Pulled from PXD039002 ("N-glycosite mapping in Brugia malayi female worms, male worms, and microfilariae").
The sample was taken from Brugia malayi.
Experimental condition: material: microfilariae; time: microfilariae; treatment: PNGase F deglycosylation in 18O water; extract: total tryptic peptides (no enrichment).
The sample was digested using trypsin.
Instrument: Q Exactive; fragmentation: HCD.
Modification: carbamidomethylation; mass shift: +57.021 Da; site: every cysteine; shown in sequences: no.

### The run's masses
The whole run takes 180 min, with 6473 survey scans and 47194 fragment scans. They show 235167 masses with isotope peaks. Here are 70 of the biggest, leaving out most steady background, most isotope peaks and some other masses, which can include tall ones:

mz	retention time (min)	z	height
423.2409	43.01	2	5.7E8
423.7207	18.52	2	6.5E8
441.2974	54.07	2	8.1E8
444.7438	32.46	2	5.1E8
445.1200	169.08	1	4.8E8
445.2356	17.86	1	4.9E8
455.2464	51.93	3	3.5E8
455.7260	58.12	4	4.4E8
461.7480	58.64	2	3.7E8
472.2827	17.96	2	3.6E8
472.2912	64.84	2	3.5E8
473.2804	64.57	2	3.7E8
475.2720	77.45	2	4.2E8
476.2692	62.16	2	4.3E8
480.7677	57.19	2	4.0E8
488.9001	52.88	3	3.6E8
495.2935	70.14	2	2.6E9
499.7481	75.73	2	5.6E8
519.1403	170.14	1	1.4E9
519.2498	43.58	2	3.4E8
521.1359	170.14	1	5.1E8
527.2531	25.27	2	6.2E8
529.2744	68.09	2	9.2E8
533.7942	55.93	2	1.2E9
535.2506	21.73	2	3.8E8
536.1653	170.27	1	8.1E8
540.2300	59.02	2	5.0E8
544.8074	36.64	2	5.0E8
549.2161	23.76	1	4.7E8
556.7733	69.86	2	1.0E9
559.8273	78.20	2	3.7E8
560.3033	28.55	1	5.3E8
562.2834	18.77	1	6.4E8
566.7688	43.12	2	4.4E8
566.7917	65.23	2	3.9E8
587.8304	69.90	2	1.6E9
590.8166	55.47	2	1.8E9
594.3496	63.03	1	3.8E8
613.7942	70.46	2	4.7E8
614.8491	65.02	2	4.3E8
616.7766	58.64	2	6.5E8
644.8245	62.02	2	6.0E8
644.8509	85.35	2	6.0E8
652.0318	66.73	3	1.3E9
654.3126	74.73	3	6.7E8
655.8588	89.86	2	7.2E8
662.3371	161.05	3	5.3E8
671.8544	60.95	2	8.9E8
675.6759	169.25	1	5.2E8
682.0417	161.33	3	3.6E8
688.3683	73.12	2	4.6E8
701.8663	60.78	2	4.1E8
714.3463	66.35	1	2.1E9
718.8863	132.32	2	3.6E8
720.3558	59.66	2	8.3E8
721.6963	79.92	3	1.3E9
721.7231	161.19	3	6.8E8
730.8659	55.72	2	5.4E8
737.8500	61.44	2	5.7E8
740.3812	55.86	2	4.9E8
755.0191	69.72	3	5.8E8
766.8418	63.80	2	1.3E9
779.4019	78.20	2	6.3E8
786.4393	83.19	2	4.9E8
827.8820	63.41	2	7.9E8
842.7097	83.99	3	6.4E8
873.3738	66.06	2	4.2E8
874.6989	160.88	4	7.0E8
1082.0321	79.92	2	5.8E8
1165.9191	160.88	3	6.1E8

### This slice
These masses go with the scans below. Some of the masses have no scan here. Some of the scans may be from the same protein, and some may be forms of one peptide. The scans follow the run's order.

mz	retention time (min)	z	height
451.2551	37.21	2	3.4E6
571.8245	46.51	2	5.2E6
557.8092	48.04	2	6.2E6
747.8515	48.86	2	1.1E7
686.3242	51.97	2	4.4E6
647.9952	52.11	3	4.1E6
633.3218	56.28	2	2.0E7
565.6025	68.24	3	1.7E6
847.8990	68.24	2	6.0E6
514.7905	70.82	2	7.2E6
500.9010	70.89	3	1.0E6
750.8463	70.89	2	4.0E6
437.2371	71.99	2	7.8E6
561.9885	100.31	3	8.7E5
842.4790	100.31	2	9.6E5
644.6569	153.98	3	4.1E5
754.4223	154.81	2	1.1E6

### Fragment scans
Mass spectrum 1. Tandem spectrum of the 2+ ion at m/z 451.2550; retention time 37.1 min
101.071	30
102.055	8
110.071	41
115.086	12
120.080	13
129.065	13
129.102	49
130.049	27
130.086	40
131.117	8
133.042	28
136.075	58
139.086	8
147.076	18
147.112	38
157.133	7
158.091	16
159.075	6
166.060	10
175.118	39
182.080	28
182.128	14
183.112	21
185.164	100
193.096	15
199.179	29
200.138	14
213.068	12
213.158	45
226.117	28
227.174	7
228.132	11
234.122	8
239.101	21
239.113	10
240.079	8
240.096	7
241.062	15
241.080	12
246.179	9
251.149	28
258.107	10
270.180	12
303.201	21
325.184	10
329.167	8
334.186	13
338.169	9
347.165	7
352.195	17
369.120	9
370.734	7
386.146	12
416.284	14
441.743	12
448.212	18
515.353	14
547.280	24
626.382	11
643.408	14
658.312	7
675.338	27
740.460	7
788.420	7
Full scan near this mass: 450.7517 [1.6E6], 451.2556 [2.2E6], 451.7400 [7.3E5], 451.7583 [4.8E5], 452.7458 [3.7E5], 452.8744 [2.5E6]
Annotation: 147.112 y1 +K, 246.179 y2 +V, 303.201 y3 +G, 416.284 y4 +I, 515.353 y5 +V, 643.408 y6 +Q, 740.460 y7 +P, 370.734 y7++, 386.146 b3 +CPQ, 129.102 y1-H2O, 130.086 y1-NH3, 626.382 y6-NH3, 240.079 b2-H2O, 369.120 b3-NH3, 133.042 a1, 441.743 precursor-H2O++, 270.180 int(VIG), 325.184 int(PQV), 101.071 immonium Q
Top candidate: CPQVIGVK isolated at M+1
Confidence in the match: very strong, 99%

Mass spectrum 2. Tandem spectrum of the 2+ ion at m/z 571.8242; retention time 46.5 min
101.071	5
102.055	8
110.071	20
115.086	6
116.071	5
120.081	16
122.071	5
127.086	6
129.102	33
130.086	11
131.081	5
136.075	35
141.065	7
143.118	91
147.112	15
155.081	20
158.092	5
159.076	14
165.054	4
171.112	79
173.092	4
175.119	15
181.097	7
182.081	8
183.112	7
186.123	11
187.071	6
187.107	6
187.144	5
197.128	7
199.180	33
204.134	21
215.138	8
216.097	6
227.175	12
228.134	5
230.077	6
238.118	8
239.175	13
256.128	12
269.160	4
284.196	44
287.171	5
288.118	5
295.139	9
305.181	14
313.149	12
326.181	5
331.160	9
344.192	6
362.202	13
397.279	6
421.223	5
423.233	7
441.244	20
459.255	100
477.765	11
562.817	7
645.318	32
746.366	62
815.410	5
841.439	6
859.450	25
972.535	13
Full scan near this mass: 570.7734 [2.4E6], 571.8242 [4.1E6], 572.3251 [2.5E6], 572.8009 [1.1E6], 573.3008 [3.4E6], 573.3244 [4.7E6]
Annotation: 147.112 y1 +K, 204.134 y2 +G, 305.181 y3 +T, 362.202 y4 +G, 459.255 y5 +P, 645.318 y7 +GE, 746.366 y8 +T, 859.450 y9 +L, 972.535 y10 +L, 171.112 b2 +AV, 284.196 b3 +L, 397.279 b4 +L, 129.102 y1-H2O, 130.086 y1-NH3, 186.123 y2-H2O, 187.107 y2-NH3, 287.171 y3-H2O, 344.192 y4-H2O, 441.244 y5-H2O, 841.439 y9-H2O, 421.223 y9-H2O++, 477.765 y10-H2O++, 143.118 a2, 562.817 precursor-H2O++, 127.086 int(PG-CO), 131.081 int(TG-CO), 141.065 int(TG-H2O), 155.081 int(PG), 159.076 int(TG), 187.071 int(GE), 187.144 int(LT-CO), 197.128 int(LT-H2O), 199.180 int(LL-CO), 215.138 int(LT), 216.097 int(GTG), 227.175 int(LL), 238.118 int(PGT-H2O), 256.128 int(PGT), 288.118 int(TGE), 313.149 int(PGTG), 102.055 immonium E
Top candidate: AVLLTGEPGTGK
Confidence in the match: very strong, 99%

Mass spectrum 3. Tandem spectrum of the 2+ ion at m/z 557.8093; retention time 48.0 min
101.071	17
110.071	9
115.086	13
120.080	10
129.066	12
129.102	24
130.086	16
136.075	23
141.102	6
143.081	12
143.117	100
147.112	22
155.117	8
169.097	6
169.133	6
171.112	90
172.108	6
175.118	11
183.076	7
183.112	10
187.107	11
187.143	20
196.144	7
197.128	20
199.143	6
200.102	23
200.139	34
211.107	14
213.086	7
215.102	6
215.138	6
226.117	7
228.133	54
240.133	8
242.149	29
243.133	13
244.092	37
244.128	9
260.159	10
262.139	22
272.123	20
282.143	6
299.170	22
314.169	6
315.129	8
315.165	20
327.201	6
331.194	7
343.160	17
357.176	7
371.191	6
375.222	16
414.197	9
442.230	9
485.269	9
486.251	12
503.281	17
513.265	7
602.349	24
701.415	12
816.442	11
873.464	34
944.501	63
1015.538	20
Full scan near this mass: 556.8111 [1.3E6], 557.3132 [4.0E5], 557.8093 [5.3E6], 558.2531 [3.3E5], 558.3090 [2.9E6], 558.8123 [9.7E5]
Annotation: 147.112 y1 +K, 262.139 y2 +D, 375.222 y3 +I, 503.281 y4 +Q, 602.349 y5 +V, 701.415 y6 +V, 816.442 y7 +D, 873.464 y8 +G, 944.501 y9 +A, 1015.538 y10 +A, 171.112 b2 +VA, 242.149 b3 +A, 299.170 b4 +G, 414.197 b5 +D, 513.265 b6 +V, 129.102 y1-H2O, 130.086 y1-NH3, 244.128 y2-H2O, 485.269 y4-H2O, 486.251 y4-NH3, 143.117 a2, 115.086 int(AA-CO), 129.066 int(AG), 143.081 int(AA), 187.107 int(DV-CO), 199.143 int(VV), 200.102 int(AAG), 200.139 int(VQ-CO), 215.102 int(DV), 228.133 int(VQ), 244.092 int(AGD), 272.123 int(GDV), 314.169 int(DVV), 315.129 int(AAGD), 327.201 int(VVQ), 343.160 int(AGDV), 357.176 int(QID), 371.191 int(GDVV), 442.230 int(DVVQ), 101.071 immonium Q
Top candidate: VAAGDVVQIDK
Confidence in the match: very strong, 99%

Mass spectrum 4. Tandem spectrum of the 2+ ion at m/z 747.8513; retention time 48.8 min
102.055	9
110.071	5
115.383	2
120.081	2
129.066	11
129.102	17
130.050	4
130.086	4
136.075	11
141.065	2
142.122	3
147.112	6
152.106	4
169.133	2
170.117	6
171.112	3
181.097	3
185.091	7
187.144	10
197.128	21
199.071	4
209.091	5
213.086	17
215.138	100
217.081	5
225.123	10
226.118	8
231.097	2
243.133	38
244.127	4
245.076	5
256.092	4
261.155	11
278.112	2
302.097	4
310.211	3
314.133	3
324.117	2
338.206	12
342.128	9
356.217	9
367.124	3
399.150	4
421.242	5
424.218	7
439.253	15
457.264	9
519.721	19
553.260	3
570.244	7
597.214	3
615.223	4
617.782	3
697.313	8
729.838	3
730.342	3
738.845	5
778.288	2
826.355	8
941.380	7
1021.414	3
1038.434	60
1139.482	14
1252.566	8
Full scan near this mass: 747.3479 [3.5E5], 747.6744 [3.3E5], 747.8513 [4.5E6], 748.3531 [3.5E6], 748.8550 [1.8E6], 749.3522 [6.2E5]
Annotation: 147.112 y1 +K, 261.155 y2 +N, 424.218 y3 +Y, 553.260 y4 +E, 697.313 y6 +GS, 826.355 y7 +E, 941.380 y8 +D, 1038.434 y9 +P, 519.721 y9++, 1139.482 y10 +T, 570.244 y10++, 1252.566 y11 +L, 243.133 b2 +EI, 356.217 b3 +L, 457.264 b4 +T, 129.102 y1-H2O, 130.086 y1-NH3, 244.127 y2-NH3, 1021.414 y9-NH3, 617.782 y11-H2O++, 225.123 b2-H2O, 338.206 b3-H2O, 439.253 b4-H2O, 102.055 a1, 215.138 a2, 738.845 precursor-H2O++, 185.091 int(PD-CO), 199.071 int(SE-H2O), 213.086 int(PD), 217.081 int(SE), 245.076 int(DE), 278.112 int(YN), 302.097 int(DEG), 314.133 int(TPD), 324.117 int(PDE-H2O), 342.128 int(PDE), 399.150 int(PDEG), 615.223 int(PDEGSE), 136.075 immonium Y
Top candidate: EILTPDEGSEYNK
Confidence in the match: very strong, 99%

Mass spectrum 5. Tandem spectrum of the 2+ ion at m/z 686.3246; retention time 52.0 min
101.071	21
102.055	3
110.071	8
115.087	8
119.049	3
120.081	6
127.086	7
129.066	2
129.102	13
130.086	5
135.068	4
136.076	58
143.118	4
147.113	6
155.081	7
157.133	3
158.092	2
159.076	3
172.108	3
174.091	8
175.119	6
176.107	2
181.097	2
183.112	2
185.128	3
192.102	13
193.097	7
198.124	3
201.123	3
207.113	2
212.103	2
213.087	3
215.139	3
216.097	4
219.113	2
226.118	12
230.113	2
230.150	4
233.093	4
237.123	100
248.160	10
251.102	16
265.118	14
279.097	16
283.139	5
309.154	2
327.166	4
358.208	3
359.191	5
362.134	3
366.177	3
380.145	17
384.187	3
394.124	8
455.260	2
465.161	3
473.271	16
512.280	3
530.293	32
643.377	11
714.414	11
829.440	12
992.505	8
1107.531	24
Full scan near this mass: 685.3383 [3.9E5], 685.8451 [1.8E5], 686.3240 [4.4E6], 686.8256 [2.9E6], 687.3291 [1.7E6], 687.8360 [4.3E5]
Annotation: 147.113 y1 +K, 248.160 y2 +T, 473.271 y4 +PQ, 530.293 y5 +G, 643.377 y6 +L, 714.414 y7 +A, 829.440 y8 +D, 992.505 y9 +Y, 1107.531 y10 +D, 265.118 b2 +TY, 380.145 b3 +D, 129.102 y1-H2O, 130.086 y1-NH3, 230.150 y2-H2O, 358.208 y3-H2O, 359.191 y3-NH3, 455.260 y4-H2O, 512.280 y5-H2O, 362.134 b3-H2O, 237.123 a2, 127.086 int(GP-CO), 155.081 int(GP), 157.133 int(AL-CO), 185.128 int(AL), 198.124 int(PQ-CO), 212.103 int(QT-H2O), 226.118 int(PQ), 230.113 int(QT), 251.102 int(YD-CO), 279.097 int(YD), 283.139 int(GPQ), 309.154 int(PQT-H2O), 327.166 int(PQT), 384.187 int(GPQT), 394.124 int(DYD), 465.161 int(DYDA), 101.071 immonium Q, 136.076 immonium Y
Top candidate: TYDYDALGPQTK
Confidence in the match: very strong, 99%

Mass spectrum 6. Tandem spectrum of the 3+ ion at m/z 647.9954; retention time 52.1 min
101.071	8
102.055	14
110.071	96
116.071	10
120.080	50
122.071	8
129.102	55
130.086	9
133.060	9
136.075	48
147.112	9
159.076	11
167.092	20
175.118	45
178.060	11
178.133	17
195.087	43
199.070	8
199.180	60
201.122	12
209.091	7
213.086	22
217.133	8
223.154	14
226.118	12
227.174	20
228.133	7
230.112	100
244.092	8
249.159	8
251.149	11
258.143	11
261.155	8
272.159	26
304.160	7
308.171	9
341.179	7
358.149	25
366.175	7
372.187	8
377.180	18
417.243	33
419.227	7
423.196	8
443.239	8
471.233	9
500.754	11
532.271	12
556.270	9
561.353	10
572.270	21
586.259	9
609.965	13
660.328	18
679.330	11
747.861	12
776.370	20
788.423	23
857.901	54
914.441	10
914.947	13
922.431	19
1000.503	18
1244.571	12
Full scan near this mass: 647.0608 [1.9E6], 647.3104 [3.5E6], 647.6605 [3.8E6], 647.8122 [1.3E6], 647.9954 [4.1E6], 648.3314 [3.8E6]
Annotation: 175.118 y1 +R, 304.160 y2 +E, 417.243 y3 +I, 532.271 y4 +D, 660.328 y5 +Q, 788.423 y6 +K, 1000.503 y8 +PD, 500.754 y8++, 1244.571 y10 +DE, 679.330 y11++ +L, 747.861 y12++ +H, 776.370 y13++ +G, 857.901 y14++ +Y, 572.270 y14+++, 914.441 y15++ +L, 609.965 y15+++, 227.174 b2 +IL, 471.233 b8++, 556.270 y9-H2O++, 199.180 a2, 167.092 int(GH-CO), 195.087 int(GH), 213.086 int(PD), 223.154 int(HL-CO), 244.092 int(QD), 251.149 int(HL), 308.171 int(GHL), 341.179 int(PDK), 358.149 int(YGH), 366.175 int(HLD), 372.187 int(DKQ), 423.196 int(GHLD), 101.071 immonium Q, 102.055 immonium E, 110.071 immonium H, 136.075 immonium Y, 914.947 y15++ isotope
Top candidate: ILYGHLDEPDKQDIER isolated at M+1
Confidence in the match: very strong, 99%

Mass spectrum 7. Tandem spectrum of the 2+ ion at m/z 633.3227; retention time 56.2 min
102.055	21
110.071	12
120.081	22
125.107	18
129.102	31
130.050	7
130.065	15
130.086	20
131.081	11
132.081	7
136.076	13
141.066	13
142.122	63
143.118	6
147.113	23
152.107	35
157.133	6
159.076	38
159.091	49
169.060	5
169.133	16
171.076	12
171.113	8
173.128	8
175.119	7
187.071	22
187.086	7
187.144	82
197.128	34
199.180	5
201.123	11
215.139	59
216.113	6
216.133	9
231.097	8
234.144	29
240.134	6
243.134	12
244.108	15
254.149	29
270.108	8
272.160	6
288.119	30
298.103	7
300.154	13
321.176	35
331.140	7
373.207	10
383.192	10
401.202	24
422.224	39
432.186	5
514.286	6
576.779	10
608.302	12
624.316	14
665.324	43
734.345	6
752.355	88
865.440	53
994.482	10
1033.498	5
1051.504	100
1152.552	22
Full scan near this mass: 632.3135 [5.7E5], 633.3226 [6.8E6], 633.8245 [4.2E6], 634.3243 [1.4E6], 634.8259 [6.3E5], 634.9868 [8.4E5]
Annotation: 147.113 y1 +K, 234.144 y2 +S, 321.176 y3 +S, 422.224 y4 +T, 608.302 y5 +W, 665.324 y6 +G, 752.355 y7 +S, 865.440 y8 +L, 994.482 y9 +E, 1051.504 y10 +G, 1152.552 y11 +T, 576.779 y11++, 215.139 b2 +LT, 272.160 b3 +G, 401.202 b4 +E, 514.286 b5 +L, 129.102 y1-H2O, 130.086 y1-NH3, 216.133 y2-H2O, 734.345 y7-H2O, 1033.498 y10-H2O, 197.128 b2-H2O, 254.149 b3-H2O, 383.192 b4-H2O, 187.144 a2, 373.207 a4, 624.316 precursor-H2O++, 131.081 int(TG-CO), 141.066 int(TG-H2O), 159.076 int(TG), 169.060 int(GE-H2O), 173.128 int(LS-CO), 187.071 int(GE), 201.123 int(LS), 216.113 int(GW-CO), 243.134 int(EL), 244.108 int(GW), 270.108 int(TGE-H2O), 288.119 int(TGE), 300.154 int(GEL), 331.140 int(SGW), 432.186 int(SGWT), 102.055 immonium E, 159.091 immonium W
Top candidate: LTGELSGWTSSK
Confidence in the match: very strong, 99%

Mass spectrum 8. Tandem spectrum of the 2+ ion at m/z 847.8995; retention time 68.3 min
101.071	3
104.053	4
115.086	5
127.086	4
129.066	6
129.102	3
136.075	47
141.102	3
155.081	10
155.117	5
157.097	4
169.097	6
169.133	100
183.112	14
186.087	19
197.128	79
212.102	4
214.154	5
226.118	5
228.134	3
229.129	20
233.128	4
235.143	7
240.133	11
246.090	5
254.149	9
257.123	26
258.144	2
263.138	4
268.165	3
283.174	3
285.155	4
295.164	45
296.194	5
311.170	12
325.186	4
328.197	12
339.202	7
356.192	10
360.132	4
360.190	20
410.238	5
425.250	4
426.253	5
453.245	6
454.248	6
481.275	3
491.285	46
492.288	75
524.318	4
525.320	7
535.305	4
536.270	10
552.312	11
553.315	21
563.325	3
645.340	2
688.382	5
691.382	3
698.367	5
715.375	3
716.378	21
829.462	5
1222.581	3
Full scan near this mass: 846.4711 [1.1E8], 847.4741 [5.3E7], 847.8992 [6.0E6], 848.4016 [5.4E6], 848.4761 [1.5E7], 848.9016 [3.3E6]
Annotation: 536.270 y4, 1222.581 y10, 246.090 b2 +MN, 360.132 b3 +N, 129.102 y1-H2O, 258.144 y2-H2O, 104.053 immonium M, 136.075 immonium Y
Top candidate: MNNIEEESVLPYEK
Confidence in the match: strong, 90%

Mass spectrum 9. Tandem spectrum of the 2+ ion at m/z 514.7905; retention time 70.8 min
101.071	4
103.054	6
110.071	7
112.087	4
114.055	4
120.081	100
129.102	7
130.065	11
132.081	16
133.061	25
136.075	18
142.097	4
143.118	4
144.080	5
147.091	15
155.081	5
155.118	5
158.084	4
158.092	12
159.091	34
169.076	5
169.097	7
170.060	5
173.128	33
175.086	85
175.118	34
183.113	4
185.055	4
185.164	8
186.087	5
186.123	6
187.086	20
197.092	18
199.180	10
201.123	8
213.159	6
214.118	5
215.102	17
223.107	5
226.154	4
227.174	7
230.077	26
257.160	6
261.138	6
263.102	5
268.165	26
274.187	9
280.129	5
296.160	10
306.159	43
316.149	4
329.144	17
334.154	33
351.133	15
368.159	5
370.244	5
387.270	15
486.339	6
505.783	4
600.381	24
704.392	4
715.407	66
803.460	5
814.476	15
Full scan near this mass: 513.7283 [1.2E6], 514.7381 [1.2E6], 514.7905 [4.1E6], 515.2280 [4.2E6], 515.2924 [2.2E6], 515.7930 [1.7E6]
Annotation: 175.118 y1 +R, 274.187 y2 +V, 387.270 y3 +L, 486.339 y4 +V, 600.381 y5 +N, 715.407 y6 +D, 814.476 y7 +V, 114.055 b1 +[Acetyl]-A, 215.102 b2 +T, 158.092 y1-NH3, 257.160 y2-NH3, 370.244 y3-NH3, 197.092 b2-H2O, 296.160 b3-H2O, 505.783 precursor-H2O++, 316.149 int(TVD), 329.144 int(VDN), 112.087 immonium R-NH3
Top candidate: [Acetyl]-ATVDNVLVR
Confidence in the match: very strong, 99%

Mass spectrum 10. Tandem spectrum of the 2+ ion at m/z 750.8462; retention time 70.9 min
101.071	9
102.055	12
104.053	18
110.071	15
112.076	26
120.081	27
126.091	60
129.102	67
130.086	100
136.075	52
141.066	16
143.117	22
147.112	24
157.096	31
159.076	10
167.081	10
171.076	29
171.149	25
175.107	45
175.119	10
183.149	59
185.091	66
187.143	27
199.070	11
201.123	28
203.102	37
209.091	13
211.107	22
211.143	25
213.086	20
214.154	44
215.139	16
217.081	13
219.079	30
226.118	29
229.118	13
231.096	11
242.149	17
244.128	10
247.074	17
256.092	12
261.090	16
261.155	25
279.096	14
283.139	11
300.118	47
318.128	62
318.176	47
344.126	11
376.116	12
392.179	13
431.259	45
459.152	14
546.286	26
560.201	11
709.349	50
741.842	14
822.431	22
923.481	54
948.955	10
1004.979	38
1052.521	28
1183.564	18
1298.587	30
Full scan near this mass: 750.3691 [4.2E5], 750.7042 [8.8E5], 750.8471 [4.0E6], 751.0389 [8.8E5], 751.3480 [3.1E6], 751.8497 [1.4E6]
Annotation: 147.112 y1 +K, 261.155 y2 +N, 318.176 y3 +G, 431.259 y4 +L, 546.286 y5 +D, 709.349 y6 +Y, 822.431 y7 +I, 923.481 y8 +T, 1052.521 y9 +E, 1183.564 y10 +M, 1298.587 y11 +D, 203.102 b2 +TT, 318.128 b3 +D, 129.102 y1-H2O, 130.086 y1-NH3, 244.128 y2-NH3, 185.091 b2-H2O, 300.118 b3-H2O, 560.201 b5-H2O, 175.107 a2, 741.842 precursor-H2O++, 187.143 int(TI-CO), 199.070 int(TD-H2O), 201.123 int(DL-CO), 213.086 int(ET-H2O), 215.139 int(TI), 217.081 int(TD), 219.079 int(DM-CO), 229.118 int(DL), 231.096 int(ET), 247.074 int(DM), 261.090 int(ME), 279.096 int(YD), 376.116 int(DME), 392.179 int(IYD), 102.055 immonium E, 104.053 immonium M, 136.075 immonium Y
Top candidate: TTDMETIYDLGNK
Confidence in the match: very strong, 99%

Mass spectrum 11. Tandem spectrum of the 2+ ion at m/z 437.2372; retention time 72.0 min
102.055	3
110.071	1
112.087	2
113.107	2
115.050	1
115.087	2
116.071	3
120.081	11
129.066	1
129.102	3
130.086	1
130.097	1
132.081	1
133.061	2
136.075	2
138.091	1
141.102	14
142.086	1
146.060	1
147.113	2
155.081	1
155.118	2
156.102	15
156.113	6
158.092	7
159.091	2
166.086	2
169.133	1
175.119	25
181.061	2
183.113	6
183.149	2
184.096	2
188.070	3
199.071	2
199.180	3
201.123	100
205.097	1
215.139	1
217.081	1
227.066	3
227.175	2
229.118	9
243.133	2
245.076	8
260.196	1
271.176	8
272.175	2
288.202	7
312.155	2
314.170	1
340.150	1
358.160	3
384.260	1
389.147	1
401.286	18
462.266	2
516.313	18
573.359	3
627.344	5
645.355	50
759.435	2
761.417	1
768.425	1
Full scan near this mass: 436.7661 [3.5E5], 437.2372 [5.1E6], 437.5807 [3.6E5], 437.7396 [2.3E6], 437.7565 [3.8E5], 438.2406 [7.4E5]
Annotation: 175.119 y1 +R, 288.202 y2 +L, 401.286 y3 +I, 516.313 y4 +D, 645.355 y5 +E, 229.118 b2 +DI, 358.160 b3 +E, 158.092 y1-NH3, 271.176 y2-NH3, 384.260 y3-NH3, 627.344 y5-H2O, 340.150 b3-H2O, 201.123 a2, 199.180 int(IL-CO), 215.139 int(IE-CO), 217.081 int(ED-CO), 227.066 int(ED-H2O), 227.175 int(IL), 243.133 int(IE), 245.076 int(ED), 102.055 immonium E, 112.087 immonium R-NH3
Top candidate: DIEDILR
Confidence in the match: very strong, 99%

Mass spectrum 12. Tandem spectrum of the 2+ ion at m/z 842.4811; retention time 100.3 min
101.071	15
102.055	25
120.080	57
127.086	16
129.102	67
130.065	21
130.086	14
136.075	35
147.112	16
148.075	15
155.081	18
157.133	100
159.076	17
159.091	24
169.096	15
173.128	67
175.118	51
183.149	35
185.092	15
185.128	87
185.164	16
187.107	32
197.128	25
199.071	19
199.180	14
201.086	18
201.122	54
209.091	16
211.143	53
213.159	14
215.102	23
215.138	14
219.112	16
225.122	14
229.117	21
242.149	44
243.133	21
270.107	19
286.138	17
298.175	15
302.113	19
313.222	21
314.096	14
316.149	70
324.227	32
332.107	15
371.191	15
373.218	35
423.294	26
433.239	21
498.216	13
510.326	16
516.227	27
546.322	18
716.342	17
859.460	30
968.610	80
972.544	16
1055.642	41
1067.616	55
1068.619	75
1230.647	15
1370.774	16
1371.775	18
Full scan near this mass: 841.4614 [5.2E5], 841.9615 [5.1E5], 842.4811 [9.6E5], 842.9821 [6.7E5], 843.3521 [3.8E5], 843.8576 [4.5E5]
Annotation: 147.112 y1 +K, 433.239 y4 +ATN, 546.322 y5 +I, 968.610 y9, 1055.642 y10 +S, 1370.774 y13 +SDL, 185.128 b2 +AI, 516.227 b5 +ESD, 716.342 b7 +LS, 129.102 y1-H2O, 130.086 y1-NH3, 498.216 b5-H2O, 157.133 a2, 298.175 int(LSP), 314.096 int(ESD-H2O), 316.149 int(SDL), 324.227 int(PIL), 332.107 int(ESD), 423.294 int(PILV), 102.055 immonium E, 1371.775 y13 isotope
Top candidate: AIESDLSPILVIATNK
Confidence in the match: very strong, 99%

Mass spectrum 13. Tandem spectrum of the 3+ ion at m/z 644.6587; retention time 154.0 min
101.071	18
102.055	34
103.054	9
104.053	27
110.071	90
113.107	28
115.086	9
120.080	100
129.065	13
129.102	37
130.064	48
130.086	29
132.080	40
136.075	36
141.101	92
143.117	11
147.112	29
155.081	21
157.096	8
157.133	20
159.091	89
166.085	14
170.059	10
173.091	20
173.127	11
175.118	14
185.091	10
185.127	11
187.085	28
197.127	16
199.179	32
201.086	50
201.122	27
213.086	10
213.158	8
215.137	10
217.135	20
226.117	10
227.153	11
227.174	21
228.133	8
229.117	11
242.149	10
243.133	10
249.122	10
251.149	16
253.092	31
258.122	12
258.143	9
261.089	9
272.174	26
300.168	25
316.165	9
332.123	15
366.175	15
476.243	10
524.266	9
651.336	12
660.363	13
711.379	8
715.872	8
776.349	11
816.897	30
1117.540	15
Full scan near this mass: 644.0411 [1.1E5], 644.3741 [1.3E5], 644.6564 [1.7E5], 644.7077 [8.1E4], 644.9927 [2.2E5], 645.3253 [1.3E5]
Annotation: 147.112 y1 +K, 524.266 y4 +TFE, 776.349 y6 +HD, 1117.540 y9 +LDI, 651.336 y11++ +LA, 816.897 y14++ +AEM, 300.168 b2 +LW, 129.102 y1-H2O, 130.086 y1-NH3, 258.143 y2-H2O, 272.174 a2, 316.165 int(MLA), 332.123 int(AEM), 366.175 int(DIH), 102.055 immonium E, 104.053 immonium M, 110.071 immonium H, 120.080 immonium F, 159.091 immonium W
Top candidate: LWAEMLALDIHDTFEK
Confidence in the match: moderate, 75%

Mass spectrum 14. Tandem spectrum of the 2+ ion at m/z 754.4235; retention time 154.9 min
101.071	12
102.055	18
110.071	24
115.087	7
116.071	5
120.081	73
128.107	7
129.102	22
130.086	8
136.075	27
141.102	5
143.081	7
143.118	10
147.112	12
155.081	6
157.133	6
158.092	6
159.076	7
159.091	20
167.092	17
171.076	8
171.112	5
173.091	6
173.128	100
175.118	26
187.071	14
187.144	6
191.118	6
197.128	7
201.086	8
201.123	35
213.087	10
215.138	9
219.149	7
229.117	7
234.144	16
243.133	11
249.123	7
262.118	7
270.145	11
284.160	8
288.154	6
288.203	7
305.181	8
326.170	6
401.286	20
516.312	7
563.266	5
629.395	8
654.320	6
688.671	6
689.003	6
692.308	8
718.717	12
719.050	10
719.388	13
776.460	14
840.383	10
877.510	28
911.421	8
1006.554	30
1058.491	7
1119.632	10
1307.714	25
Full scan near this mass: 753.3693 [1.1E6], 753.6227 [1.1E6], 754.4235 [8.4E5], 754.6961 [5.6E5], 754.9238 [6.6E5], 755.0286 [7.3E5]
Annotation: 175.118 y1 +R, 288.203 y2 +L, 401.286 y3 +L, 516.312 y4 +D, 629.395 y5 +L, 776.460 y6 +F, 877.510 y7 +T, 1006.554 y8 +E, 1119.632 y9 +L, 1307.714 y11 +ST, 201.123 b2 +TV, 288.154 b3 +S, 158.092 y1-NH3, 270.145 b3-H2O, 173.128 a2, 187.144 int(TL-CO), 197.128 int(TL-H2O), 215.138 int(TL), 229.117 int(LD), 243.133 int(LE), 249.123 int(TF), 102.055 immonium E, 120.081 immonium F
Top candidate: TVSTLETFLDLLR
Confidence in the match: very strong, 99%

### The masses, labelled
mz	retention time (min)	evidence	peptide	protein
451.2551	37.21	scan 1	CPQVIGVK isolated at M+1	bma-aco-2.5
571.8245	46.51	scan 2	AVLLTGEPGTGK	Bma-ruvb-2
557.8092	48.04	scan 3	VAAGDVVQIDK	Bma-ruvb-2
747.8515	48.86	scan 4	EILTPDEGSEYNK	bma-aco-2.5
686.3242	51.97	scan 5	TYDYDALGPQTK	Bma-ruvb-2
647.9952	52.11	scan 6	ILYGHLDEPDKQDIER isolated at M+1	bma-aco-2.5
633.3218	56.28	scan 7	LTGELSGWTSSK	bma-aco-2.5
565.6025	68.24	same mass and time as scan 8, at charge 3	MNNIEEESVLPYEK	bma-aco-2.5
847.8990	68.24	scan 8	MNNIEEESVLPYEK	bma-aco-2.5
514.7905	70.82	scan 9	[Acetyl]-ATVDNVLVR	Bma-ruvb-2
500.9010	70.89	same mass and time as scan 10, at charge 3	TTDMETIYDLGNK	Bma-ruvb-2
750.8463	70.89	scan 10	TTDMETIYDLGNK	Bma-ruvb-2
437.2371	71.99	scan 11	DIEDILR	Bma-ruvb-2
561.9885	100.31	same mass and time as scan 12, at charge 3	AIESDLSPILVIATNK	Bma-ruvb-2
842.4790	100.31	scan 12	AIESDLSPILVIATNK	Bma-ruvb-2
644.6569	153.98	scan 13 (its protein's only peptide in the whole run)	LWAEMLALDIHDTFEK (uncertain)	Bm7496 (A0A0H5SBL4), if the peptide is right (rests on one peptide)
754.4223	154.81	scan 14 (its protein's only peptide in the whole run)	TVSTLETFLDLLR	bma-glt-1 (rests on one peptide)

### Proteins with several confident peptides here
- Scans 1, 4, 6, 7 and 8: 5 peptides of Aconitate hydratase, mitochondrial (bma-aco-2.5, A0A0J9Y9D6). These scans cover residues 33-46, 68-83, 225-244 and 323-335 of its 774 residues.
- Scans 2, 3, 5, 9, 10, 11 and 12: 7 peptides of RuvB-like helicase (Bma-ruvb-2, A0A1I9G102). These scans cover residues 35-43, 101-112, 194-206, 216-226, 241-252, 344-359 and 395-401 of its 482 residues.